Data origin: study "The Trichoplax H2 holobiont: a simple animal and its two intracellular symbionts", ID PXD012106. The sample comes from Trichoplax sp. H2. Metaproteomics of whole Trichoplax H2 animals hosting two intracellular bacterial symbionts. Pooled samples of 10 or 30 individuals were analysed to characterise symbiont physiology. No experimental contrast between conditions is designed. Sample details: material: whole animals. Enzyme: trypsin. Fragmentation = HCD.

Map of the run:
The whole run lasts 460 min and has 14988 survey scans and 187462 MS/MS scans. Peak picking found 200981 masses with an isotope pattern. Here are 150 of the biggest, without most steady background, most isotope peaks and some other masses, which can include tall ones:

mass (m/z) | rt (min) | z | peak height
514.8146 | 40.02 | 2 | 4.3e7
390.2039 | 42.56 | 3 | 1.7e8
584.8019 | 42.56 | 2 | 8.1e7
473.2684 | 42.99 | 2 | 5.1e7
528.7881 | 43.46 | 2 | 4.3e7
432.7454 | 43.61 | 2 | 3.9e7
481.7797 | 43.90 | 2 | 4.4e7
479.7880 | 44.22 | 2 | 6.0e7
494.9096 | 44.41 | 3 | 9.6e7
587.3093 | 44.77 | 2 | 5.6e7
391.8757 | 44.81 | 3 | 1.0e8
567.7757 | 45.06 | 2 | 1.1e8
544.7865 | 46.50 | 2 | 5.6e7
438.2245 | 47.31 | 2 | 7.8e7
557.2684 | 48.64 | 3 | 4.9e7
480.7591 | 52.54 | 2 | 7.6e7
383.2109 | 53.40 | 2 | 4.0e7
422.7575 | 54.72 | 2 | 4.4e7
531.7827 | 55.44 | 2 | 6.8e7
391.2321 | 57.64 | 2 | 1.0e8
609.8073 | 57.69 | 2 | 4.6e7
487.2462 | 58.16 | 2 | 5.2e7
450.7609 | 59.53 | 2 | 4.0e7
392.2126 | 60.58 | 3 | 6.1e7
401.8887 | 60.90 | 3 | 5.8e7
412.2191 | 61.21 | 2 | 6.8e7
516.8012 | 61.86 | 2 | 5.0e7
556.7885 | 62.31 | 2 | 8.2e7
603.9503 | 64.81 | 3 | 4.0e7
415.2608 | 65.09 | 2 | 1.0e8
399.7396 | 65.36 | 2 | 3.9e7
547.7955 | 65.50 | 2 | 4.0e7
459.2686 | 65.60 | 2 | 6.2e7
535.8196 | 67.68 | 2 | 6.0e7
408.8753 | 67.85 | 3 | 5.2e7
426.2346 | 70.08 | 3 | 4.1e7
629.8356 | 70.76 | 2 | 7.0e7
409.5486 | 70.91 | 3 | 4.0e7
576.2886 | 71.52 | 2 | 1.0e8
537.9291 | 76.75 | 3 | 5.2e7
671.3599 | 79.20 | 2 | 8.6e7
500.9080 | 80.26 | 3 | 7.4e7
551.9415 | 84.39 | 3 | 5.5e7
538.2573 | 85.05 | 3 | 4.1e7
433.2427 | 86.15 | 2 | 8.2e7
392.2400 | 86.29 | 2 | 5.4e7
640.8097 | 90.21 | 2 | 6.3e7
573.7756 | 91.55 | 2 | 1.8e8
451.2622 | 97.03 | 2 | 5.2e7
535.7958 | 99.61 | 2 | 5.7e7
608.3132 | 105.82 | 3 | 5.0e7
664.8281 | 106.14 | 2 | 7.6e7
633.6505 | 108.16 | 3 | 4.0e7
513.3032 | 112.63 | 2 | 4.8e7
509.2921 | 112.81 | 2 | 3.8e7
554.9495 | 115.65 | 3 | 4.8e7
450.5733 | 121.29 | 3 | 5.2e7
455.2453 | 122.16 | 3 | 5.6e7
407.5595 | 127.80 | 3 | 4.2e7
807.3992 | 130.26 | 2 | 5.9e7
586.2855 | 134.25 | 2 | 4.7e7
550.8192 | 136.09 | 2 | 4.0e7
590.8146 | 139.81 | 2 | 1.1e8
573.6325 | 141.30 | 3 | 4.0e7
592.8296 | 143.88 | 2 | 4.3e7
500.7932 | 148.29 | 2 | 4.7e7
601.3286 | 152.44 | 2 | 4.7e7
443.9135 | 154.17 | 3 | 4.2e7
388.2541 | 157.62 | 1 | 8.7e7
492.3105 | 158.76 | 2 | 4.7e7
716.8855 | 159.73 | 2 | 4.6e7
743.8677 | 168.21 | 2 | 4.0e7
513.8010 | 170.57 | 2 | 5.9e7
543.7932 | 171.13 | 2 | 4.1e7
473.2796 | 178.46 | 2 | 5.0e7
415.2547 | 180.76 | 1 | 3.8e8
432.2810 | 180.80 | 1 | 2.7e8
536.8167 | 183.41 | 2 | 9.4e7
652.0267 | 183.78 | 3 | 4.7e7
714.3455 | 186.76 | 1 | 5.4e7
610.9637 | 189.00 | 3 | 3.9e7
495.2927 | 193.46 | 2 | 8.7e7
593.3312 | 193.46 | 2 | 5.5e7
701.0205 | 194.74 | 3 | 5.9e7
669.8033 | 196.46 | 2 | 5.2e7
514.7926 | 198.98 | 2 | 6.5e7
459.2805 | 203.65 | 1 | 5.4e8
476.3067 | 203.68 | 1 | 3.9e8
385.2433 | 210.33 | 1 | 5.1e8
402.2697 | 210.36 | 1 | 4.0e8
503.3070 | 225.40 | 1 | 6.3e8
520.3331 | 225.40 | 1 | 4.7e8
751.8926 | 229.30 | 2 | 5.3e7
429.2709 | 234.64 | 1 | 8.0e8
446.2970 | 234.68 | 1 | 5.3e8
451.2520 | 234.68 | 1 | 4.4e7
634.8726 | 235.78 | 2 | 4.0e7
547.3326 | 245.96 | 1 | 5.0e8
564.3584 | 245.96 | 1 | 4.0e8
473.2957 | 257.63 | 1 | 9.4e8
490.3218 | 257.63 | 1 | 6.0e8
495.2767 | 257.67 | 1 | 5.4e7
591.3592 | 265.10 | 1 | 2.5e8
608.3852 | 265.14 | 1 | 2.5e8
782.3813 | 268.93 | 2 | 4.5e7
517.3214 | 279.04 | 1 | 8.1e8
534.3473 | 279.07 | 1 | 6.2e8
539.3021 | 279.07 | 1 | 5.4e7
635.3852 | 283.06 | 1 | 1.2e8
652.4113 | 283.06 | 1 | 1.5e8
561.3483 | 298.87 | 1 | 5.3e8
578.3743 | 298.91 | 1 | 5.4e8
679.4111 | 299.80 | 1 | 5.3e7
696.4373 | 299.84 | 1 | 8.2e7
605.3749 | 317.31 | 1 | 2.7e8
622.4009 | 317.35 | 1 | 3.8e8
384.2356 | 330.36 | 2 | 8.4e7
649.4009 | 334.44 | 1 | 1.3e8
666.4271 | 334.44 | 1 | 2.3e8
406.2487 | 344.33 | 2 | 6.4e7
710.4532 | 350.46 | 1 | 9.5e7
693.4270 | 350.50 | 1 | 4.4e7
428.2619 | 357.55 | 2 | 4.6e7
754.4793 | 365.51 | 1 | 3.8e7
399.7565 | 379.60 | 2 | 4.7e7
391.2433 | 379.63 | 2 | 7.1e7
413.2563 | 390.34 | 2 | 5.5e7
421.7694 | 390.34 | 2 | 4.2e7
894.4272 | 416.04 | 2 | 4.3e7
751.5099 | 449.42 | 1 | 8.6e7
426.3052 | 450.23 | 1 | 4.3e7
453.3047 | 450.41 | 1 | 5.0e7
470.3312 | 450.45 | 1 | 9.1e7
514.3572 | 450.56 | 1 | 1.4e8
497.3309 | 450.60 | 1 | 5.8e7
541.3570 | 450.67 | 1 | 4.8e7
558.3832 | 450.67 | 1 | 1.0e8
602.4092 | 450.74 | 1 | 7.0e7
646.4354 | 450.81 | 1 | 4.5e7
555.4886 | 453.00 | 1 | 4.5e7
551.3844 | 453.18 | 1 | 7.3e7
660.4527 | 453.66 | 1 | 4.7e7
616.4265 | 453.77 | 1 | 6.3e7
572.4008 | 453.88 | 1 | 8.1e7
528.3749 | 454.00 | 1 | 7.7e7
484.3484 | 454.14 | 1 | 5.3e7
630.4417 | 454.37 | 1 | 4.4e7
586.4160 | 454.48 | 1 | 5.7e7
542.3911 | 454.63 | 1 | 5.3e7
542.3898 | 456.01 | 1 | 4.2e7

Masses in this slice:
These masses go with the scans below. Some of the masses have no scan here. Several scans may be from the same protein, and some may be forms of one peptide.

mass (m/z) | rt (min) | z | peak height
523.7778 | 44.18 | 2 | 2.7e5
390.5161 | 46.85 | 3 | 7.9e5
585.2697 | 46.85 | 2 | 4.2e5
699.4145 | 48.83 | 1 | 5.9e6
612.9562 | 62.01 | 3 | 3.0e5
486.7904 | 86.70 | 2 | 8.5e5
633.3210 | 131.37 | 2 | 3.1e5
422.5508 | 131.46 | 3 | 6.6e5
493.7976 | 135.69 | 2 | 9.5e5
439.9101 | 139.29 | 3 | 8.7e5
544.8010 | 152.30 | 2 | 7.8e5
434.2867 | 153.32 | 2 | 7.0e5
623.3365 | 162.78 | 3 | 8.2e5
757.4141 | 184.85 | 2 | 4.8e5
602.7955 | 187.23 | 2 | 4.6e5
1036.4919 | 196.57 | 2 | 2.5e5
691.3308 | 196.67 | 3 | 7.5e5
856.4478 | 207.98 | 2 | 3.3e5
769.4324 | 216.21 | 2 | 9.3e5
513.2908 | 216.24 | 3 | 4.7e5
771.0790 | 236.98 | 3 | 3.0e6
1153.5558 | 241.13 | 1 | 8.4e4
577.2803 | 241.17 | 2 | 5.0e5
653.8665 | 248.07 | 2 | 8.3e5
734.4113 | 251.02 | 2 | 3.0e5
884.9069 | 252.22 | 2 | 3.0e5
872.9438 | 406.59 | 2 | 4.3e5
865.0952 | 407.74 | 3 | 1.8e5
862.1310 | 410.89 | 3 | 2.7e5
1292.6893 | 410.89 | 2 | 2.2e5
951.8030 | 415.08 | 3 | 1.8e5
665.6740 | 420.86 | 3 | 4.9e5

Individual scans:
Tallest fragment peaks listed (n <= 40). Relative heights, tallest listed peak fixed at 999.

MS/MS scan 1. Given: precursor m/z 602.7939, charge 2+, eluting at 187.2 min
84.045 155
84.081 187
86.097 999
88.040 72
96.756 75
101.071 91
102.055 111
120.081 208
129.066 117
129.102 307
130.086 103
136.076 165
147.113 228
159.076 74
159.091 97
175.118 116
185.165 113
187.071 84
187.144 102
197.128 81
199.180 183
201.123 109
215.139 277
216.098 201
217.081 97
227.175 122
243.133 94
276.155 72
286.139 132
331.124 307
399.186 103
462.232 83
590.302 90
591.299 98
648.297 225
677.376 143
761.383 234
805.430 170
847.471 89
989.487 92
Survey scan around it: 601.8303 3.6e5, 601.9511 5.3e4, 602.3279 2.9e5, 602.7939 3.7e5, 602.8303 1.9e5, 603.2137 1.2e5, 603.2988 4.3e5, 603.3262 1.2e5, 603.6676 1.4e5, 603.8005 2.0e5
Peptide: TNDLLGEWEK 99%
Annotated peaks: 84.045 [E-H2O immonium], 84.081 [K-NH3 immonium], 86.097 [L/I immonium], 88.040 [D immonium], 102.055 [E immonium], 129.102 [y1-H2O], 130.086 [y1-NH3], 147.113 [y1], 159.076 [int. GE-CO], 159.091 [W immonium], 187.071 [int. GE], 199.180 [int. LL-CO], 216.098 [b2], 227.175 [int. LL], 276.155 [y2], 331.124 [b3], 462.232 [y3], 648.297 [y5], 761.383 [y6], 989.487 [y8]

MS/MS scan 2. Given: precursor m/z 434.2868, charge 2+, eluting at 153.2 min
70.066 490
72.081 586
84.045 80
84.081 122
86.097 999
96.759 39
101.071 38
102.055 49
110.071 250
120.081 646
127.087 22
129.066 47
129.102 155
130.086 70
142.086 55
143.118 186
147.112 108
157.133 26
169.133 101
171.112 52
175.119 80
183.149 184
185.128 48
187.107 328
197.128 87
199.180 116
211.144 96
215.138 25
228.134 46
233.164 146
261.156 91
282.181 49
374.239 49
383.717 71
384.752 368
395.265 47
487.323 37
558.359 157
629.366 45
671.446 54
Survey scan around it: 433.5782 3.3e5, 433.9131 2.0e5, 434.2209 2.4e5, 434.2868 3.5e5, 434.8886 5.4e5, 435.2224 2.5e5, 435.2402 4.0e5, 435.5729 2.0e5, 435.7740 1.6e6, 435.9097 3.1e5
Peptide: VPLAILNK 99%
Annotated peaks: 70.066 [P immonium], 72.081 [V immonium], 84.081 [K-NH3 immonium], 86.097 [L/I immonium], 129.102 [y1-H2O], 130.086 [y1-NH3], 147.112 [y1], 157.133 [int. LA-CO], 169.133 [a2], 183.149 [int. PL-CO], 185.128 [int. LA], 197.128 [b2], 211.144 [int. PL], 228.134 [int. LN], 261.156 [y2], 282.181 [int. PLA], 374.239 [y3], 384.752 [y7++], 395.265 [int. PLAI], 487.323 [y4], 558.359 [y5], 671.446 [y6]

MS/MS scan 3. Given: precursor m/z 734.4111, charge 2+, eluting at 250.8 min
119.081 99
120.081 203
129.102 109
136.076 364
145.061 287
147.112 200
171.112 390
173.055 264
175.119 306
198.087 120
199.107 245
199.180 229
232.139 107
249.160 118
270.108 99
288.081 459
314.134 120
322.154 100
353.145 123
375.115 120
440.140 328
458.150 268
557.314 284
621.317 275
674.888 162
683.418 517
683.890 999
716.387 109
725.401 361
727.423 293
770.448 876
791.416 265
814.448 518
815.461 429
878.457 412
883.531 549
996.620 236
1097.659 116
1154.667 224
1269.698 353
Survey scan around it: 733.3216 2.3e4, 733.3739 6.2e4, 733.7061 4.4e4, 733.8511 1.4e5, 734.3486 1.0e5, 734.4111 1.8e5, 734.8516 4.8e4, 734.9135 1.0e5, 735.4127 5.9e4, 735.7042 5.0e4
Peptide: TPN[Deamidated]GTILSPIQLGR 99%
Annotated peaks: 145.061 [int. N[Deamidated]G-CO], 171.112 [a2], 173.055 [int. N[Deamidated]G], 175.119 [y1], 199.107 [b2], 232.139 [y2], 270.108 [int. PN[Deamidated]G], 314.134 [b3], 353.145 [b4-H2O], 674.888 [y13-H2O++], 683.418 [y6], 683.890 [y13++], 725.401 [precursor-H2O++], 770.448 [y7], 883.531 [y8], 996.620 [y9], 1097.659 [y10], 1154.667 [y11], 1269.698 [y12]

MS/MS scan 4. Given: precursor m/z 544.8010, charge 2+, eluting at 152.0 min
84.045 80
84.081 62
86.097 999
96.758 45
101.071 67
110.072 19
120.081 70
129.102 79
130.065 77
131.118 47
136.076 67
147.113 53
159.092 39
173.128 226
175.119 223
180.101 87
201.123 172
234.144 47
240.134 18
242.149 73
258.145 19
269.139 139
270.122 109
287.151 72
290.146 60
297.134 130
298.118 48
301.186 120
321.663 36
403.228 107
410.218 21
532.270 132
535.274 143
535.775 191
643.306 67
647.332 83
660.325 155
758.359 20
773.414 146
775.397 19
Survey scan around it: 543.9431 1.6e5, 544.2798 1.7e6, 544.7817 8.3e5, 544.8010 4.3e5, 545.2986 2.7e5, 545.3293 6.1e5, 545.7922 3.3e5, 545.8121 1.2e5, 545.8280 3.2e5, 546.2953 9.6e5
Peptide: SLLQALNDSK 99%
Annotated peaks: 84.045 [Q-NH3 immonium], 84.081 [K-NH3 immonium], 86.097 [L/I immonium], 101.071 [Q immonium], 129.102 [y1-H2O], 147.113 [y1], 173.128 [a2], 201.123 [b2], 234.144 [y2], 647.332 [y6], 758.359 [y7-NH3], 775.397 [y7]
Probable second peptide in the scan: QWLQEIDR, 2+, precursor 544.28. Ions: 175.119 [y1], 290.146 [y2], 403.228 [y3], 532.270 [y4], 660.325 [y5], 773.414 [y6]

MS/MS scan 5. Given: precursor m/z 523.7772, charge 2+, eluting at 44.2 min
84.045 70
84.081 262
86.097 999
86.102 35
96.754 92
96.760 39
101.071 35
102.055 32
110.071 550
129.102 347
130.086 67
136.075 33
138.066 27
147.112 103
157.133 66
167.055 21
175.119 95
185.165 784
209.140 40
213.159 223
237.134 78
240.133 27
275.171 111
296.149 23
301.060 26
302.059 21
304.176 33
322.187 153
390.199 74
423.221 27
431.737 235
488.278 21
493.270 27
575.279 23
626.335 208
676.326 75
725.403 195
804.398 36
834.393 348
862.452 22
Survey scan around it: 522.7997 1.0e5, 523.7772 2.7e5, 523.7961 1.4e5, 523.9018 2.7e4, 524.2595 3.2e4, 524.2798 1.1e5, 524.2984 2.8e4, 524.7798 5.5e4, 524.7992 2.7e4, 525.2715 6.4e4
Peptide: IVSATNADGAK 99%
Annotated peaks: 84.081 [K-NH3 immonium], 86.097 [L/I immonium], 129.102 [y1-H2O], 130.086 [y1-NH3], 147.112 [y1], 185.165 [a2], 213.159 [b2], 275.171 [y3], 390.199 [y4], 575.279 [y6], 676.326 [y7], 834.393 [y9]

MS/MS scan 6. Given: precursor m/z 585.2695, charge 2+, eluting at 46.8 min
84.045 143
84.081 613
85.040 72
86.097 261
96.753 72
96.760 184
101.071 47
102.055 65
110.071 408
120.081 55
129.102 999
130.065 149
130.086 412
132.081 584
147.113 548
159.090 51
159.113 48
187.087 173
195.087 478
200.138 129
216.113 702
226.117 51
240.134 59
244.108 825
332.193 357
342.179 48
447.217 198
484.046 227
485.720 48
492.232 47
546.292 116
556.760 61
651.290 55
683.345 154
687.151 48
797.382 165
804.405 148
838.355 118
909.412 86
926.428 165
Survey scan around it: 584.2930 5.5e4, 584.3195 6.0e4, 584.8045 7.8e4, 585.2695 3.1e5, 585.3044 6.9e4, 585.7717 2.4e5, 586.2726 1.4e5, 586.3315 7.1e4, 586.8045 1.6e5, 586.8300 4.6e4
Peptide: GWENHVDGQK 99%
Annotated peaks: 84.045 [E-H2O immonium], 84.081 [K-NH3 immonium], 101.071 [Q immonium], 102.055 [E immonium], 110.071 [H immonium], 129.102 [y1-H2O], 130.086 [y1-NH3], 147.113 [y1], 159.090 [W immonium], 216.113 [a2], 244.108 [b2], 332.193 [y3], 342.179 [y6++], 447.217 [y4], 546.292 [y5], 556.760 [y9++], 683.345 [y6], 797.382 [y7], 838.355 [b7], 909.412 [y8-NH3], 926.428 [y8]

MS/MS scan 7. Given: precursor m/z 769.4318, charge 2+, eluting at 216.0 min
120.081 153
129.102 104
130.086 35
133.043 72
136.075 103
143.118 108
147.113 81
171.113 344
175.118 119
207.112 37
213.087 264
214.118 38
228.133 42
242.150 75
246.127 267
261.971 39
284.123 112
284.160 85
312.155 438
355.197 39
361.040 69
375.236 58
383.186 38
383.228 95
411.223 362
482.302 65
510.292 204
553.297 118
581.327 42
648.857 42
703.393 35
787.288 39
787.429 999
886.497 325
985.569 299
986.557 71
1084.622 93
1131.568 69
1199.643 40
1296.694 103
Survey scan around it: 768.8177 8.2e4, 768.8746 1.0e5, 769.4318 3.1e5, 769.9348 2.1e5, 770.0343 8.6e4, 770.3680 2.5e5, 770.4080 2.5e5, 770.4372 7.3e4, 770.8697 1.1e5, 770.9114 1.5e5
Peptide: VAAPDVVVPTVDTVR 99%
Annotated peaks: 143.118 [a2], 171.113 [b2], 175.118 [y1], 213.087 [int. PD], 242.150 [b3], 284.123 [int. APD], 312.155 [int. PDV], 375.236 [y3], 411.223 [int. PDVV], 510.292 [int. PDVVV], 553.297 [b6], 648.857 [y12++], 787.429 [y7], 886.497 [y8], 985.569 [y9], 1084.622 [y10], 1199.643 [y11]

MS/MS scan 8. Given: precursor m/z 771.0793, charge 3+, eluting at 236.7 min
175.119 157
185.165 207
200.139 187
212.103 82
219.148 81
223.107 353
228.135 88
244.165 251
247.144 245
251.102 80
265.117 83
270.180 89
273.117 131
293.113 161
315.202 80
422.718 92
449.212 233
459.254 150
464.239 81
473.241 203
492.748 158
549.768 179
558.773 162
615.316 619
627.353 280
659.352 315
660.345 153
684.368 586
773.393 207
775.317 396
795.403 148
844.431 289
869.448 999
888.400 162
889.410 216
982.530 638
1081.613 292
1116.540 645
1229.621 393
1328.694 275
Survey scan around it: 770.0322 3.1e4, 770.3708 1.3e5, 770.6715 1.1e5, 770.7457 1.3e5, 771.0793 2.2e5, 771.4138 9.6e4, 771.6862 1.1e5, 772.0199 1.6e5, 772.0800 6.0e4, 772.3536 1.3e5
Peptide: no peptide assigned

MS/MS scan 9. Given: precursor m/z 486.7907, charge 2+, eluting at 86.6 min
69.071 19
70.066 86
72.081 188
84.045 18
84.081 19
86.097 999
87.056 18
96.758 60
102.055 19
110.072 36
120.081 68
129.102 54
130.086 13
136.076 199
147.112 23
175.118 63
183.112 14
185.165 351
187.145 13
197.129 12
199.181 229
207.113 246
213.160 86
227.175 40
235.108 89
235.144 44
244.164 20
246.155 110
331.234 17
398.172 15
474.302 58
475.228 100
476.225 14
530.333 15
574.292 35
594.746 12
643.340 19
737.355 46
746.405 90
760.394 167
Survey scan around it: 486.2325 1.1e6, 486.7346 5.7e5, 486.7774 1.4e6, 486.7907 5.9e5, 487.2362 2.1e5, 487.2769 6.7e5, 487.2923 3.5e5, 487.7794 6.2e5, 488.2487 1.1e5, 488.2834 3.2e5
Peptide: LISEAQAIK 45%
Annotated peaks: 84.045 [E-H2O immonium], 84.081 [K-NH3 immonium], 86.097 [L/I immonium], 102.055 [E immonium], 129.102 [y1-H2O], 130.086 [y1-NH3], 147.112 [y1], 199.181 [a2], 227.175 [b2], 331.234 [y3], 530.333 [y5], 746.405 [y7]
Probable second peptide in the scan: SFYVGGDAR, 2+, precursor 486.23. Ions: 175.118 [y1], 235.108 [b2], 246.155 [y2], 398.172 [b3], 475.228 [y5], 574.292 [y6], 737.355 [y7]

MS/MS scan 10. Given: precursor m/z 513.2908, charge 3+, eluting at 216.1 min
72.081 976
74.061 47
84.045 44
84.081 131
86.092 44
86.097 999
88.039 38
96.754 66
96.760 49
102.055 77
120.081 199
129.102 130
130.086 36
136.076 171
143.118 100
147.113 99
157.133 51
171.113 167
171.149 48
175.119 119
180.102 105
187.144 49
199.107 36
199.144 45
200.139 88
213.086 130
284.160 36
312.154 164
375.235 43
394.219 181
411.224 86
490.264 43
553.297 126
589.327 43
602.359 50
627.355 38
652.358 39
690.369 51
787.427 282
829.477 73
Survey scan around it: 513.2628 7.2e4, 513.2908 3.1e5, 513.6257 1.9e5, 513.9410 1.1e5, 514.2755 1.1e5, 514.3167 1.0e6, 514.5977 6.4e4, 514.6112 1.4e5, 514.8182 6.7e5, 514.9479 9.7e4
Same neutral mass as scan 7, in a different charge state and at about the same time. The peaks in common include scan 7's b2, b6, y1, y3 and y7.
Peptide: VAAPDVVVPTVDTVR 99%
Annotated peaks: 72.081 [V immonium], 74.061 [T immonium], 88.039 [D immonium], 143.118 [a2], 171.113 [b2], 171.149 [int. VV-CO], 175.119 [y1], 199.107 [int. PT], 199.144 [int. VV], 213.086 [int. PD], 312.154 [int. PDV], 375.235 [y3], 394.219 [y7++], 411.224 [int. PDVV], 490.264 [y4], 553.297 [b6], 589.327 [y5], 652.358 [b7], 690.369 [y6], 787.427 [y7]

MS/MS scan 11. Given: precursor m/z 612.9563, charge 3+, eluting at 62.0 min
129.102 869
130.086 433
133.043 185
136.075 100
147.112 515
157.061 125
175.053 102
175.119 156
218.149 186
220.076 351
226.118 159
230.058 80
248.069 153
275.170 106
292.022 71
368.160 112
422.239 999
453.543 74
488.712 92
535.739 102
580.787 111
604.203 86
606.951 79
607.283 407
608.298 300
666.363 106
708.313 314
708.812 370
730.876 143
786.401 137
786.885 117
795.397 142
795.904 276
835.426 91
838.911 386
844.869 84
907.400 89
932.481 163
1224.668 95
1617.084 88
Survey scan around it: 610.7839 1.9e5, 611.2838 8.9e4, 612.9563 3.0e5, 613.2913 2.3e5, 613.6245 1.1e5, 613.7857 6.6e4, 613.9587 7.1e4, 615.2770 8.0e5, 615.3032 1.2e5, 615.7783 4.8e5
Peptide: C[Carbamidomethyl]SEEDRKPQVADFGAK 99%
Annotated peaks: 129.102 [y1-H2O], 130.086 [y1-NH3], 133.043 [a1], 147.112 [y1], 218.149 [y2], 220.076 [a2], 226.118 [int. PQ], 230.058 [b2-H2O], 248.069 [b2], 275.170 [y3], 422.239 [y4], 606.951 [precursor-H2O+++], 607.283 [precursor-NH3+++], 608.298 [y6], 708.313 [b12++], 708.812 [b12++ 13C], 730.876 [y13++], 786.885 [y14-NH3++], 795.397 [y14++], 835.426 [y8], 838.911 [y15++], 932.481 [y9]

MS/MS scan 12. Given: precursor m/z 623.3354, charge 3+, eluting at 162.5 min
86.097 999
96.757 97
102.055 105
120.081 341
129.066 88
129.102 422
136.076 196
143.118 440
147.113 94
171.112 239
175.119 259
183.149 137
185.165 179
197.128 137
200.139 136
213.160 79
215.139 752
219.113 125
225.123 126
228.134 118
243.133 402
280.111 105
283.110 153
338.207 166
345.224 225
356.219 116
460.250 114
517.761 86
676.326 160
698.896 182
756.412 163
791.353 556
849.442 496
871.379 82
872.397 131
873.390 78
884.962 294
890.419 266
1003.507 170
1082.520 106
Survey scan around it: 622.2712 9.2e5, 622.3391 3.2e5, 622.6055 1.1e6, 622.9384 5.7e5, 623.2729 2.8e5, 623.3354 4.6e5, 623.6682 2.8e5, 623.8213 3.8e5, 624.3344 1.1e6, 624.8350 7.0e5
Peptide: VAGEDSEQILVPEGIRR 90%
Annotated peaks: 86.097 [L/I immonium], 102.055 [E immonium], 143.118 [a2], 171.112 [b2], 175.119 [y1], 200.139 [a3], 228.134 [b3], 698.896 [y12++], 756.412 [y13++], 849.442 [y15++], 884.962 [y16++]

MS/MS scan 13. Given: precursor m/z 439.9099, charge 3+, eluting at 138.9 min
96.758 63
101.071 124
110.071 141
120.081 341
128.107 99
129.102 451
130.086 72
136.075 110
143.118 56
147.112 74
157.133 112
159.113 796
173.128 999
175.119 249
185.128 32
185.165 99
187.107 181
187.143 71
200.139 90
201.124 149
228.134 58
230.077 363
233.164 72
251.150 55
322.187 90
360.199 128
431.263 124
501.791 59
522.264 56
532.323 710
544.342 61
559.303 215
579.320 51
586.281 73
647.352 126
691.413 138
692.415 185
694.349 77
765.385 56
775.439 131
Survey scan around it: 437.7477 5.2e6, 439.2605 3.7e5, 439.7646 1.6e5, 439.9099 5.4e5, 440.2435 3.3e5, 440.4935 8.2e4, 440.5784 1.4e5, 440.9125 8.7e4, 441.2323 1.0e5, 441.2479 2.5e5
Peptide: TVDNIKDPLFR 99%
Annotated peaks: 120.081 [F immonium], 173.128 [a2], 175.119 [y1], 200.139 [int. NI-CO], 201.124 [b2], 228.134 [int. NI], 230.077 [int. DN], 322.187 [y2], 501.791 [y8++], 532.323 [y4], 559.303 [y9++], 647.352 [y5], 775.439 [y6]

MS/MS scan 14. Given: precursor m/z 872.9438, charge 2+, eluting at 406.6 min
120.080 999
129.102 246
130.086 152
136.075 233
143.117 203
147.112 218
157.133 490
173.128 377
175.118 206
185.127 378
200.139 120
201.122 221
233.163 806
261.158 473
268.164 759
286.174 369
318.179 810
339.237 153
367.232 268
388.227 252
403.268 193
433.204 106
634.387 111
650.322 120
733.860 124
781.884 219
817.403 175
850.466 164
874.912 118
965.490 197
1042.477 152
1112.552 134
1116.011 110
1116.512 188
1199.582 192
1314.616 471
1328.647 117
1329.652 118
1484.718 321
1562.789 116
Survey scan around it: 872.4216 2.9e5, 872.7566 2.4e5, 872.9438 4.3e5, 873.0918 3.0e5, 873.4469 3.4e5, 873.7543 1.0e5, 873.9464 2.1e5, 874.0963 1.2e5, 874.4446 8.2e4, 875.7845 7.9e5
Peptide: IFGIDSFDSEFQLVK 99%
Annotated peaks: 120.080 [F immonium], 129.102 [y1-H2O], 130.086 [y1-NH3], 147.112 [y1], 233.163 [a2], 261.158 [b2], 318.179 [b3], 433.204 [int. FGID], 634.387 [y5], 733.860 [y13-H2O++], 850.466 [y7], 965.490 [y8], 1112.552 [y9], 1199.582 [y10], 1314.616 [y11], 1484.718 [y13]

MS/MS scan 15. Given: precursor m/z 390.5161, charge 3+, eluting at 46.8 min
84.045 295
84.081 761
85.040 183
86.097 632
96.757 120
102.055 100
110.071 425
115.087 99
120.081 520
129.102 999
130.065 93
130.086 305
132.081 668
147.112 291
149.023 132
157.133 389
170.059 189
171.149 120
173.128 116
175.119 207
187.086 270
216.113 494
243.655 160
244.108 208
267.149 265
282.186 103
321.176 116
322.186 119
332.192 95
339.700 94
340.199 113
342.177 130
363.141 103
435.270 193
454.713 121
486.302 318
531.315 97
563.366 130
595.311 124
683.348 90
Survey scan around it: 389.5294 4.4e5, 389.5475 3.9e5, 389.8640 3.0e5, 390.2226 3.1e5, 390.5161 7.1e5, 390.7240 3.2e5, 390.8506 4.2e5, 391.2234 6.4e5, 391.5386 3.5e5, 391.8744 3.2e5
Same neutral mass as scan 6, in a different charge state and at about the same time. The peaks in common include scan 6's b2, y1, y3, y6 and y6++.
Peptide: GWENHVDGQK 90%
Annotated peaks: 84.045 [E-H2O immonium], 84.081 [K-NH3 immonium], 102.055 [E immonium], 110.071 [H immonium], 129.102 [y1-H2O], 130.086 [y1-NH3], 147.112 [y1], 216.113 [a2], 244.108 [b2], 332.192 [y3], 342.177 [y6++], 454.713 [y8-H2O++], 683.348 [y6]

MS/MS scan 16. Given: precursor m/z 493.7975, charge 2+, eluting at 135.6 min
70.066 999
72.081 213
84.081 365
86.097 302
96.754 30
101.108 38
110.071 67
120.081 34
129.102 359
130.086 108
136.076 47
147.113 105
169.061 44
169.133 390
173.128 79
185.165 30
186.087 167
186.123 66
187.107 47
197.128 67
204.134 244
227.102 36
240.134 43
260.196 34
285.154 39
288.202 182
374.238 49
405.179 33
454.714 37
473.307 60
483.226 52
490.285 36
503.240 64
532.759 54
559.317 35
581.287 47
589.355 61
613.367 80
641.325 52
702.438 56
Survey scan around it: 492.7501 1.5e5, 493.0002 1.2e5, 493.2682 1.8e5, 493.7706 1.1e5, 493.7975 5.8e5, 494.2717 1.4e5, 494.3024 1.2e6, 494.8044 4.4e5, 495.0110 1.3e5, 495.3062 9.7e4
Peptide: ANVLVTELK 99%
Annotated peaks: 72.081 [V immonium], 84.081 [K-NH3 immonium], 86.097 [L/I immonium], 101.108 [K immonium], 129.102 [y1-H2O], 130.086 [y1-NH3], 147.113 [y1], 169.061 [b2-NH3], 186.087 [b2], 260.196 [y2], 285.154 [b3], 490.285 [y4], 589.355 [y5], 702.438 [y6]

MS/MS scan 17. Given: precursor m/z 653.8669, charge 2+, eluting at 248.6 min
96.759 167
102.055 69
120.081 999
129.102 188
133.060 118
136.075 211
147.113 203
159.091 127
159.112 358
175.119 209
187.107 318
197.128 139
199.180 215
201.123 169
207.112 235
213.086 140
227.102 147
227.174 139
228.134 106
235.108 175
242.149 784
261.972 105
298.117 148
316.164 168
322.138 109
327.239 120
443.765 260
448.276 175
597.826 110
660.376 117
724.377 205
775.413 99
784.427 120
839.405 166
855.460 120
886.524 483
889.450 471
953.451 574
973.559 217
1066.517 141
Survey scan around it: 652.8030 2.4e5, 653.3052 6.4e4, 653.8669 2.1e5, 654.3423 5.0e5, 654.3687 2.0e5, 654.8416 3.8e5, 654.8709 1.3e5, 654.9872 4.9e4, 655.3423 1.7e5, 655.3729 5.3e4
Peptide: VSFSPDIITLSK 90%
Annotated peaks: 120.081 [F immonium], 129.102 [y1-H2O], 147.113 [y1], 159.112 [a2], 187.107 [b2], 316.164 [b3-H2O], 322.138 [int. SFS], 443.765 [y8++], 448.276 [y4], 886.524 [y8], 973.559 [y9]
Probable second peptide in the scan: AGLINDAFM[Oxidation]LAR, 2+, precursor 654.34. Ions: 175.119 [y1], 242.149 [b3], 724.377 [y6], 839.405 [y7], 953.451 [y8]

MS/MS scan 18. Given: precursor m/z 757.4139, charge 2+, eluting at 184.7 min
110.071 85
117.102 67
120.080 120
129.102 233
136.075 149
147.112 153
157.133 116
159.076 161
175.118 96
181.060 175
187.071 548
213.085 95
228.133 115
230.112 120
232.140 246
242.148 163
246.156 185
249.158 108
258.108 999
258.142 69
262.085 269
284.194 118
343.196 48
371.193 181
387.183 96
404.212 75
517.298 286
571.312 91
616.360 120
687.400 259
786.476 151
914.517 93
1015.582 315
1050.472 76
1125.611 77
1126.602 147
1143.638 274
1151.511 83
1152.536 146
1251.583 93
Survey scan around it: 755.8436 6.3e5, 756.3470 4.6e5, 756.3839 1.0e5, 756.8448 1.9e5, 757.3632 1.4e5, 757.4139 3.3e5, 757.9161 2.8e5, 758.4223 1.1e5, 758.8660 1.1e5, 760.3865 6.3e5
Peptide: DAAIQTQVAVLQEK 99%
Annotated peaks: 129.102 [y1-H2O], 147.112 [y1], 159.076 [a2], 187.071 [b2], 228.133 [int. QV], 230.112 [a3], 242.148 [int. IQ], 258.108 [b3], 258.142 [y2-H2O], 284.194 [int. AVL], 343.196 [a4], 371.193 [b4], 387.183 [y3-NH3], 404.212 [y3], 517.298 [y4], 616.360 [y5], 687.400 [y6], 786.476 [y7], 914.517 [y8], 1015.582 [y9], 1125.611 [y10-H2O], 1126.602 [y10-NH3], 1143.638 [y10]

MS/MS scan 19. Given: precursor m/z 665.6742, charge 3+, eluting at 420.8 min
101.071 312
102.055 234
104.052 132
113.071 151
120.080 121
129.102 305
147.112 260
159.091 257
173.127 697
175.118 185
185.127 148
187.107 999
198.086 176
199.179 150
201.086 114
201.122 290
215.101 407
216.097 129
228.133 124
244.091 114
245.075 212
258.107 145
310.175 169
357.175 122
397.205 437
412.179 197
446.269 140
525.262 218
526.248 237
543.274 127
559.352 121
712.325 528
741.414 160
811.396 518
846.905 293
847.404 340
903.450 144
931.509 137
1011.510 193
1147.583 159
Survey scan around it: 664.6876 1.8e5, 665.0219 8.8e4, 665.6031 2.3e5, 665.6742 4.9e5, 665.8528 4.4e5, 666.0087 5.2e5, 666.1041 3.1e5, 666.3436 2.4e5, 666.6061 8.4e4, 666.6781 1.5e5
Peptide: DVQSLIAEGASLVWESYK 99%
Annotated peaks: 101.071 [Q immonium], 102.055 [E immonium], 129.102 [y1-H2O], 147.112 [y1], 159.091 [W immonium], 173.127 [int. SL-CO], 185.127 [int. IA], 187.107 [a2], 198.086 [int. QS-H2O], 201.086 [int. AE], 201.122 [int. SL], 215.101 [b2], 216.097 [int. QS], 228.133 [int. VQ], 258.107 [int. AEG], 310.175 [y2], 397.205 [y3], 412.179 [b4-H2O], 525.262 [b5-H2O], 526.248 [y4], 543.274 [b5], 712.325 [y5], 811.396 [y6], 1011.510 [y8]

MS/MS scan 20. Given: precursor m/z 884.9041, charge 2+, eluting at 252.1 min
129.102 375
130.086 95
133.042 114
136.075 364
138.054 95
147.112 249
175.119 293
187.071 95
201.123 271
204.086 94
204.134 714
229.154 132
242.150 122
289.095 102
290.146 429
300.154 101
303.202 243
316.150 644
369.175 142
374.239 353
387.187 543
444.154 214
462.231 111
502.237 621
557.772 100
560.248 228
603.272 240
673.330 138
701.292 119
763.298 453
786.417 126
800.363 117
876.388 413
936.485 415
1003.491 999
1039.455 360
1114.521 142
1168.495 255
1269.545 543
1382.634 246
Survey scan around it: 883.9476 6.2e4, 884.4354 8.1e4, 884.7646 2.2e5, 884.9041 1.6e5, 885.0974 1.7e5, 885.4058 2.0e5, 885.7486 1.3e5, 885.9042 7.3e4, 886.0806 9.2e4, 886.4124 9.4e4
Peptide: SDLALTEYLC[Carbamidomethyl]TPDDR 98%
Annotated peaks: 133.042 [C(cam) immonium], 136.075 [Y immonium], 175.119 [y1], 290.146 [y2], 300.154 [int. DLA], 316.150 [b3], 369.175 [b4-H2O], 387.187 [b4], 603.272 [y5], 763.298 [y6], 876.388 [y7], 1039.455 [y8], 1168.495 [y9], 1269.545 [y10], 1382.634 [y11]

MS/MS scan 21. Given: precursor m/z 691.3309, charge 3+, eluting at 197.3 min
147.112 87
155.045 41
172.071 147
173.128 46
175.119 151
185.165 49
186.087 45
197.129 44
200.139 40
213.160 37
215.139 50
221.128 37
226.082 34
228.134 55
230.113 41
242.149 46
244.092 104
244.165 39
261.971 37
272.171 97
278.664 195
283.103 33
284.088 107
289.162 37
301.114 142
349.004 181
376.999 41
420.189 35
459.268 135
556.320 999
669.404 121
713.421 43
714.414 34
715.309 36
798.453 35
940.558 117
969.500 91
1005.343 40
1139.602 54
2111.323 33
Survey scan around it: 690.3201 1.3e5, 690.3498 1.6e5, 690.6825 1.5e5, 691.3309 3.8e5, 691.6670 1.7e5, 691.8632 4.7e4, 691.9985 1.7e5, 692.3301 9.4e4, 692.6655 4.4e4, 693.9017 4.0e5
Peptide: GNEFGQVDQQGNELPGLNR 99%
Annotated peaks: 155.045 [b2-NH3], 172.071 [b2], 175.119 [y1], 186.087 [int. GQ], 200.139 [int. QV-CO], 226.082 [int. NE-H2O], 228.134 [int. QV], 244.092 [int. NE], 278.664 [y5++], 283.103 [b3-H2O], 284.088 [b3-NH3], 289.162 [y2], 301.114 [b3], 459.268 [y4], 556.320 [y5], 669.404 [y6], 715.309 [b7-NH3], 798.453 [y7]

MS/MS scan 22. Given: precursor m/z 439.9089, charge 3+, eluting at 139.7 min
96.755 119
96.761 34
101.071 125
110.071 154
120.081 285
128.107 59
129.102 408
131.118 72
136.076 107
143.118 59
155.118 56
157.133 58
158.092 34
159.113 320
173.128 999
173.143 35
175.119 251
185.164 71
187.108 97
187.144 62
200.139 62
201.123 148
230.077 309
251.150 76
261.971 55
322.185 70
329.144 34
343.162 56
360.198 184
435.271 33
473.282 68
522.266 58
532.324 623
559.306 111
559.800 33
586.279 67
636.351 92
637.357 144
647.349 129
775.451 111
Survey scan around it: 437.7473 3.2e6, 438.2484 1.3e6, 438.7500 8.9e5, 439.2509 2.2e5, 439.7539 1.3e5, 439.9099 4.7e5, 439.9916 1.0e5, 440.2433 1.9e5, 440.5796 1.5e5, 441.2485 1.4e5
The same precursor as scan 13. Recurring here: scan 13's b2, y1, y2, y4, y5, y6 and y9++.
Peptide: TVDNIKDPLFR 99%
Annotated peaks: 120.081 [F immonium], 158.092 [y1-NH3], 173.128 [a2], 175.119 [y1], 201.123 [b2], 230.077 [int. DN], 322.185 [y2], 329.144 [int. VDN], 343.162 [int. DNI], 435.271 [y3], 532.324 [y4], 559.306 [y9++], 647.349 [y5], 775.451 [y6]

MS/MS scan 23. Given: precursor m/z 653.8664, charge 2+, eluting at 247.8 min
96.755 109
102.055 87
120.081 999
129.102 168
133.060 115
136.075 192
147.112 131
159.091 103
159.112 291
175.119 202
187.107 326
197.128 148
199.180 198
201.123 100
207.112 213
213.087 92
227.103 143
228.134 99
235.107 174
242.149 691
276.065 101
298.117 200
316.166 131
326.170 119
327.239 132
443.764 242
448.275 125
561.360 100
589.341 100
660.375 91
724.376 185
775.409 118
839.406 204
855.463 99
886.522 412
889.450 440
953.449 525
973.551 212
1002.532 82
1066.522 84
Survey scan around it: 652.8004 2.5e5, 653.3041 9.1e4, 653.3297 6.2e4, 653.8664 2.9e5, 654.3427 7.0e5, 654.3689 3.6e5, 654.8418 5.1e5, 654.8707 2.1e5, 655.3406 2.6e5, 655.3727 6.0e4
Same precursor as scan 17. Recurring here: scan 17's b2, y1, y4, y8, y8++ and y9.
Peptide: VSFSPDIITLSK 99%
Annotated peaks: 120.081 [F immonium], 129.102 [y1-H2O], 147.112 [y1], 159.112 [a2], 187.107 [b2], 316.166 [b3-H2O], 326.170 [int. PDI], 443.764 [y8++], 448.275 [y4], 561.360 [y5], 886.522 [y8], 973.551 [y9]
Probable second peptide in the scan: AGLINDAFM[Oxidation]LAR, 2+, precursor 654.34. Ions: 175.119 [y1], 242.149 [b3], 724.376 [y6], 839.406 [y7], 953.449 [y8]

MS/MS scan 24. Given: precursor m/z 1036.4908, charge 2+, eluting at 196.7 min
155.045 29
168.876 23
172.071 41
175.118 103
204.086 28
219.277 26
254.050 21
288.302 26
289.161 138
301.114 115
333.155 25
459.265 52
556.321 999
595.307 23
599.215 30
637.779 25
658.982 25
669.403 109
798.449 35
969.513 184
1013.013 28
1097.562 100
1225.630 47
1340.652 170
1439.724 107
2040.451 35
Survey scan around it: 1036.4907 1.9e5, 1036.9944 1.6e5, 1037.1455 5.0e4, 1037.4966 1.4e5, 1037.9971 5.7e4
The same neutral mass as scan 21, in a different charge state. Recurring here: that scan's b2, b3, y1, y2, y4, y5, y6 and y7.
Peptide: GNEFGQVDQQGNELPGLNR 99%
Annotated peaks: 155.045 [b2-NH3], 172.071 [b2], 175.118 [y1], 289.161 [y2], 301.114 [b3], 333.155 [int. FGQ], 459.265 [y4], 556.321 [y5], 669.403 [y6], 798.449 [y7], 969.513 [y9], 1097.562 [y10], 1225.630 [y11], 1340.652 [y12], 1439.724 [y13]

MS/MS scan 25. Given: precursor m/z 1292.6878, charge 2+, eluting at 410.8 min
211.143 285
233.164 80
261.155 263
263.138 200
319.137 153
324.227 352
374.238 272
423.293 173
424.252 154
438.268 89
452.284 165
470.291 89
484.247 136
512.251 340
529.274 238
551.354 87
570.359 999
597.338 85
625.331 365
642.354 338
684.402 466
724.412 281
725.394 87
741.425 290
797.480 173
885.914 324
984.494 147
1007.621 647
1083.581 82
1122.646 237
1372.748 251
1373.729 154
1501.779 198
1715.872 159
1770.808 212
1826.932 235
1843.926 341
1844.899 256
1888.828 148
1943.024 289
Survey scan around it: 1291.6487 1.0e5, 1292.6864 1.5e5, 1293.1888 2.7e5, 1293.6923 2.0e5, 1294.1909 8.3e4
Peptide: FGNPLLVQDVESYDPILNPVLNK 99%
Annotated peaks: 211.143 [int. PL], 261.155 [y2], 319.137 [b3], 324.227 [int. PLL], 374.238 [y3], 423.293 [int. PLLV], 424.252 [int. LNPV], 438.268 [int. NPLL], 512.251 [b5-NH3], 529.274 [b5], 551.354 [int. PLLVQ], 570.359 [y5], 625.331 [b6-NH3], 642.354 [b6], 684.402 [y6], 741.425 [b7], 797.480 [y7], 1007.621 [y9], 1083.581 [b10], 1122.646 [y10], 1372.748 [y12], 1501.779 [y13], 1715.872 [y15], 1826.932 [y16-NH3], 1843.926 [y16], 1943.024 [y17]

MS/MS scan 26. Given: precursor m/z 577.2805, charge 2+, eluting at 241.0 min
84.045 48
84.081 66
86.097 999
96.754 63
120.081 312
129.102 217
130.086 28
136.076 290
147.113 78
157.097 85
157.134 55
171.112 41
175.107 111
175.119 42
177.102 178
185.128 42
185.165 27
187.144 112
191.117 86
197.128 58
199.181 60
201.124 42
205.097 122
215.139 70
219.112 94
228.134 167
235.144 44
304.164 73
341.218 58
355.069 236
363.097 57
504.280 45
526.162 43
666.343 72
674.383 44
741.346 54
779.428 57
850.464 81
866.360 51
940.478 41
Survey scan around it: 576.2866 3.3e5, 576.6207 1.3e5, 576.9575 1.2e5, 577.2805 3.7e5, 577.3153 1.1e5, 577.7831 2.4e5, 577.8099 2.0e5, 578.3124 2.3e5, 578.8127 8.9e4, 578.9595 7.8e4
Peptide: GVALYC[Carbamidomethyl]SDLVG 85%
Annotated peaks: 86.097 [L/I immonium], 129.102 [a2], 136.076 [Y immonium], 157.097 [b2], 157.134 [int. AL-CO], 171.112 [int. VA], 175.107 [y2], 185.128 [int. AL], 228.134 [b3], 341.218 [b4], 363.097 [int. C[Carbamidomethyl]SD], 504.280 [b5], 526.162 [int. YC[Carbamidomethyl]SD], 866.360 [b8]

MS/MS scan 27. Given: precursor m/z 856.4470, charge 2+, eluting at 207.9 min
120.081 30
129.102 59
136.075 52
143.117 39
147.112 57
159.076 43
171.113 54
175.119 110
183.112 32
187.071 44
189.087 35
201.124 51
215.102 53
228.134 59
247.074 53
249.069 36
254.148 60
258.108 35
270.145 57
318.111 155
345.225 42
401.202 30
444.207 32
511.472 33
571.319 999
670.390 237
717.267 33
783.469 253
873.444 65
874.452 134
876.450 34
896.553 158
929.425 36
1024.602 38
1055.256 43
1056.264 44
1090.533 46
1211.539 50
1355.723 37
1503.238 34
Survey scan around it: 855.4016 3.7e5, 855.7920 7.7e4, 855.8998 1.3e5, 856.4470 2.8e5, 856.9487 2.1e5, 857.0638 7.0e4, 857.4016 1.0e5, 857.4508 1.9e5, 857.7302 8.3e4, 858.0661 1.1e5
Against scan 12, this peptide measures about 156.10 Da lighter. The peaks in common include that scan's b2, b3 and y1.
Peptide: VAGEDSEQILVPEGIR 99%
Annotated peaks: 143.117 [a2], 159.076 [int. GE-CO], 171.113 [b2], 175.119 [y1], 187.071 [int. GE], 228.134 [b3], 258.108 [int. EQ], 345.225 [y3], 571.319 [y5], 670.390 [y6], 783.469 [y7], 896.553 [y8], 929.425 [b9], 1024.602 [y9], 1355.723 [y12]

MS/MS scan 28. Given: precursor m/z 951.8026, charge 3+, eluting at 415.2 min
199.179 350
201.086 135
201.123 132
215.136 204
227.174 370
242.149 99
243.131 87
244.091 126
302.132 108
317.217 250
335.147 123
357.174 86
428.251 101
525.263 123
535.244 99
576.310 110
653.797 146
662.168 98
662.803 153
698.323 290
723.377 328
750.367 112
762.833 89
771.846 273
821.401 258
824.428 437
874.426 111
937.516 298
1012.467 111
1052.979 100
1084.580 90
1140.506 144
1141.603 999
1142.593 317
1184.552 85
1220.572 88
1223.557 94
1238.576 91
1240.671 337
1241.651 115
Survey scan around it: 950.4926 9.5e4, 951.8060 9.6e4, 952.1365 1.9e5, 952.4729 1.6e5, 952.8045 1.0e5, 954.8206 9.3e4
Peptide: TELESHSVEGATTAEAVGFITFMQGLK 90%
Annotated peaks: 201.086 [int. AE], 215.136 [int. IT], 243.131 [int. EL], 302.132 [int. TAE], 317.217 [y3], 357.174 [int. VEGA], 428.251 [y4-NH3], 535.244 [b10++], 576.310 [y5], 662.803 [b13-H2O++], 698.323 [b14-H2O++], 723.377 [y6], 762.833 [b15-H2O++], 771.846 [b15++], 824.428 [y7], 937.516 [y8], 1012.467 [b9], 1084.580 [y9], 1140.506 [b11], 1141.603 [y10], 1223.557 [b12-H2O], 1240.671 [y11]

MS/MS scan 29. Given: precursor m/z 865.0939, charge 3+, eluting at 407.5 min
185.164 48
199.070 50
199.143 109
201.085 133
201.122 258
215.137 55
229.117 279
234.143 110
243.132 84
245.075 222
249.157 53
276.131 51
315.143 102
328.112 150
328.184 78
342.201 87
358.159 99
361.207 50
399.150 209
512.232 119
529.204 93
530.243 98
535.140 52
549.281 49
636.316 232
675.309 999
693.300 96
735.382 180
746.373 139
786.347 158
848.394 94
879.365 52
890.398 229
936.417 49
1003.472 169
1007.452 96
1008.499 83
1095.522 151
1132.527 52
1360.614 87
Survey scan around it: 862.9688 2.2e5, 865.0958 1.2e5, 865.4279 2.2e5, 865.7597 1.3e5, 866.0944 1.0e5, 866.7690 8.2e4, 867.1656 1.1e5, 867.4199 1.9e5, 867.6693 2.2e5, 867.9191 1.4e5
Peptide: VVDELNLHSYTNLSSWVSSLDSK 90%
Annotated peaks: 199.143 [b2], 234.143 [y2], 549.281 [y5], 636.316 [y6], 735.382 [y7], 1008.499 [y9], 1095.522 [y10]

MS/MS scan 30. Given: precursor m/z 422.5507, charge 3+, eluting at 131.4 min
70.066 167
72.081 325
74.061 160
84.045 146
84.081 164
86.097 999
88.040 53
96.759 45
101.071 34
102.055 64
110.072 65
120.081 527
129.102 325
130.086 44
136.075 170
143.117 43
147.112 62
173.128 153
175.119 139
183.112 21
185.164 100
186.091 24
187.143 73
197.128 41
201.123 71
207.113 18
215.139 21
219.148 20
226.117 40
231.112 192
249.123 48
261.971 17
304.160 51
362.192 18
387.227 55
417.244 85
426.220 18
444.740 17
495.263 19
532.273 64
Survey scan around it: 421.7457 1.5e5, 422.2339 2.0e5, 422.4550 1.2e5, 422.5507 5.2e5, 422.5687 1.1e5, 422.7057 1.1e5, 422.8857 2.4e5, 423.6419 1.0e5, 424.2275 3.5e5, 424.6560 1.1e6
Peptide: EFTDKLDLER 99%
Annotated peaks: 74.061 [T immonium], 84.045 [E-H2O immonium], 84.081 [K-NH3 immonium], 86.097 [L/I immonium], 88.040 [D immonium], 102.055 [a1], 120.081 [F immonium], 175.119 [y1], 249.123 [a2], 304.160 [y2], 387.227 [y6++], 417.244 [y3], 444.740 [y7++], 495.263 [y8++], 532.273 [y4]

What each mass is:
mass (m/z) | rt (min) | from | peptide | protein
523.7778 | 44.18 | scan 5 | IVSATNADGAK | Dynein heavy chain, cytosolic (B3RXD8)
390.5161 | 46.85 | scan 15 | GWENHVDGQK | Dynein heavy chain, cytosolic (B3RXD8)
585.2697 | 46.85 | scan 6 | GWENHVDGQK | Dynein heavy chain, cytosolic (B3RXD8)
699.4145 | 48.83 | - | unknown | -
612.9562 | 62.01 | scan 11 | C[Carbamidomethyl]SEEDRKPQVADFGAK | Dynein heavy chain, cytosolic (B3RXD8)
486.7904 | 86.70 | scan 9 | LISEAQAIK (only a guess) | Dynein heavy chain, cytosolic (B3RXD8), if the peptide is right
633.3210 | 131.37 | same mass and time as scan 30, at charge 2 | EFTDKLDLER | Dynein heavy chain, cytosolic (B3RXD8)
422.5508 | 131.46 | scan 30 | EFTDKLDLER | Dynein heavy chain, cytosolic (B3RXD8)
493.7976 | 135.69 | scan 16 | ANVLVTELK | Dynein heavy chain, cytosolic (B3RXD8)
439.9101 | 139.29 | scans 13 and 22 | TVDNIKDPLFR | Dynein heavy chain, cytosolic (B3RXD8)
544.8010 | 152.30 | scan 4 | SLLQALNDSK | Dynein heavy chain, cytosolic (B3RXD8)
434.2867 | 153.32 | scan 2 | VPLAILNK | Dynein heavy chain, cytosolic (B3RXD8)
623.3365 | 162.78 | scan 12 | VAGEDSEQILVPEGIRR | Dynein heavy chain, cytosolic (B3RXD8)
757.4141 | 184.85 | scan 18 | DAAIQTQVAVLQEK | Dynein heavy chain, cytosolic (B3RXD8)
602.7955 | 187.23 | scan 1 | TNDLLGEWEK | Dynein heavy chain, cytosolic (B3RXD8)
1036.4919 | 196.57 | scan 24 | GNEFGQVDQQGNELPGLNR | Dynein heavy chain, cytosolic (B3RXD8)
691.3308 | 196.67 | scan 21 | GNEFGQVDQQGNELPGLNR | Dynein heavy chain, cytosolic (B3RXD8)
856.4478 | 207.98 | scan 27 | VAGEDSEQILVPEGIR | Dynein heavy chain, cytosolic (B3RXD8)
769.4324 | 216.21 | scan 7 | VAAPDVVVPTVDTVR | Dynein heavy chain, cytosolic (B3RXD8)
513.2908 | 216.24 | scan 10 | VAAPDVVVPTVDTVR | Dynein heavy chain, cytosolic (B3RXD8)
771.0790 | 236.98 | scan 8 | unknown | -
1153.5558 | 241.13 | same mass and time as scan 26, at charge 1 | GVALYC[Carbamidomethyl]SDLVG | Dynein heavy chain, cytosolic (B3RXD8)
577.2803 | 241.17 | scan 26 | GVALYC[Carbamidomethyl]SDLVG | Dynein heavy chain, cytosolic (B3RXD8)
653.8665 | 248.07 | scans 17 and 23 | VSFSPDIITLSK | Dynein heavy chain, cytosolic (B3RXD8)
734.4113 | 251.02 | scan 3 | TPN[Deamidated]GTILSPIQLGR | Dynein heavy chain, cytosolic (B3RXD8)
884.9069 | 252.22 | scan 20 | SDLALTEYLC[Carbamidomethyl]TPDDR | Dynein heavy chain, cytosolic (B3RXD8)
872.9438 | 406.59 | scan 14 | IFGIDSFDSEFQLVK | Dynein heavy chain, cytosolic (B3RXD8)
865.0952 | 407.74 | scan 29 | VVDELNLHSYTNLSSWVSSLDSK | Dynein heavy chain, cytosolic (B3RXD8)
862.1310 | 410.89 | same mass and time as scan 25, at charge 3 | FGNPLLVQDVESYDPILNPVLNK | Dynein heavy chain, cytosolic (B3RXD8)
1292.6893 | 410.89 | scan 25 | FGNPLLVQDVESYDPILNPVLNK | Dynein heavy chain, cytosolic (B3RXD8)
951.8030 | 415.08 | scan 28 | TELESHSVEGATTAEAVGFITFMQGLK | Dynein heavy chain, cytosolic (B3RXD8)
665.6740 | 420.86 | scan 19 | DVQSLIAEGASLVWESYK | Dynein heavy chain, cytosolic (B3RXD8)

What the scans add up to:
- Scans 1, 2, 3, 4, 5, 6, 7, 10, 11, 12, 13, 14, 15, 16, 17, 18, 19, 20, 21, 22, 23, 24, 25, 26, 27, 28, 29 and 30: 23 peptides of Dynein heavy chain, cytosolic (TRIADDRAFT_24890, B3RXD8, Trichoplax adhaerens). These scans cover residues 233-248, 684-693, 750-761, 773-780, 824-841, 897-919, 1159-1185, 1237-1250, 1262-1271, 1403-1411, 2564-2578, 2646-2659, 3110-3119, 3546-3560, 3630-3652, 3749-3758, 3912-3930, 4276-4290, 4292-4308, 4403-4413, 4494-4504 and 4644-4654 of its 4654 residues. Scan 9 may belong here too.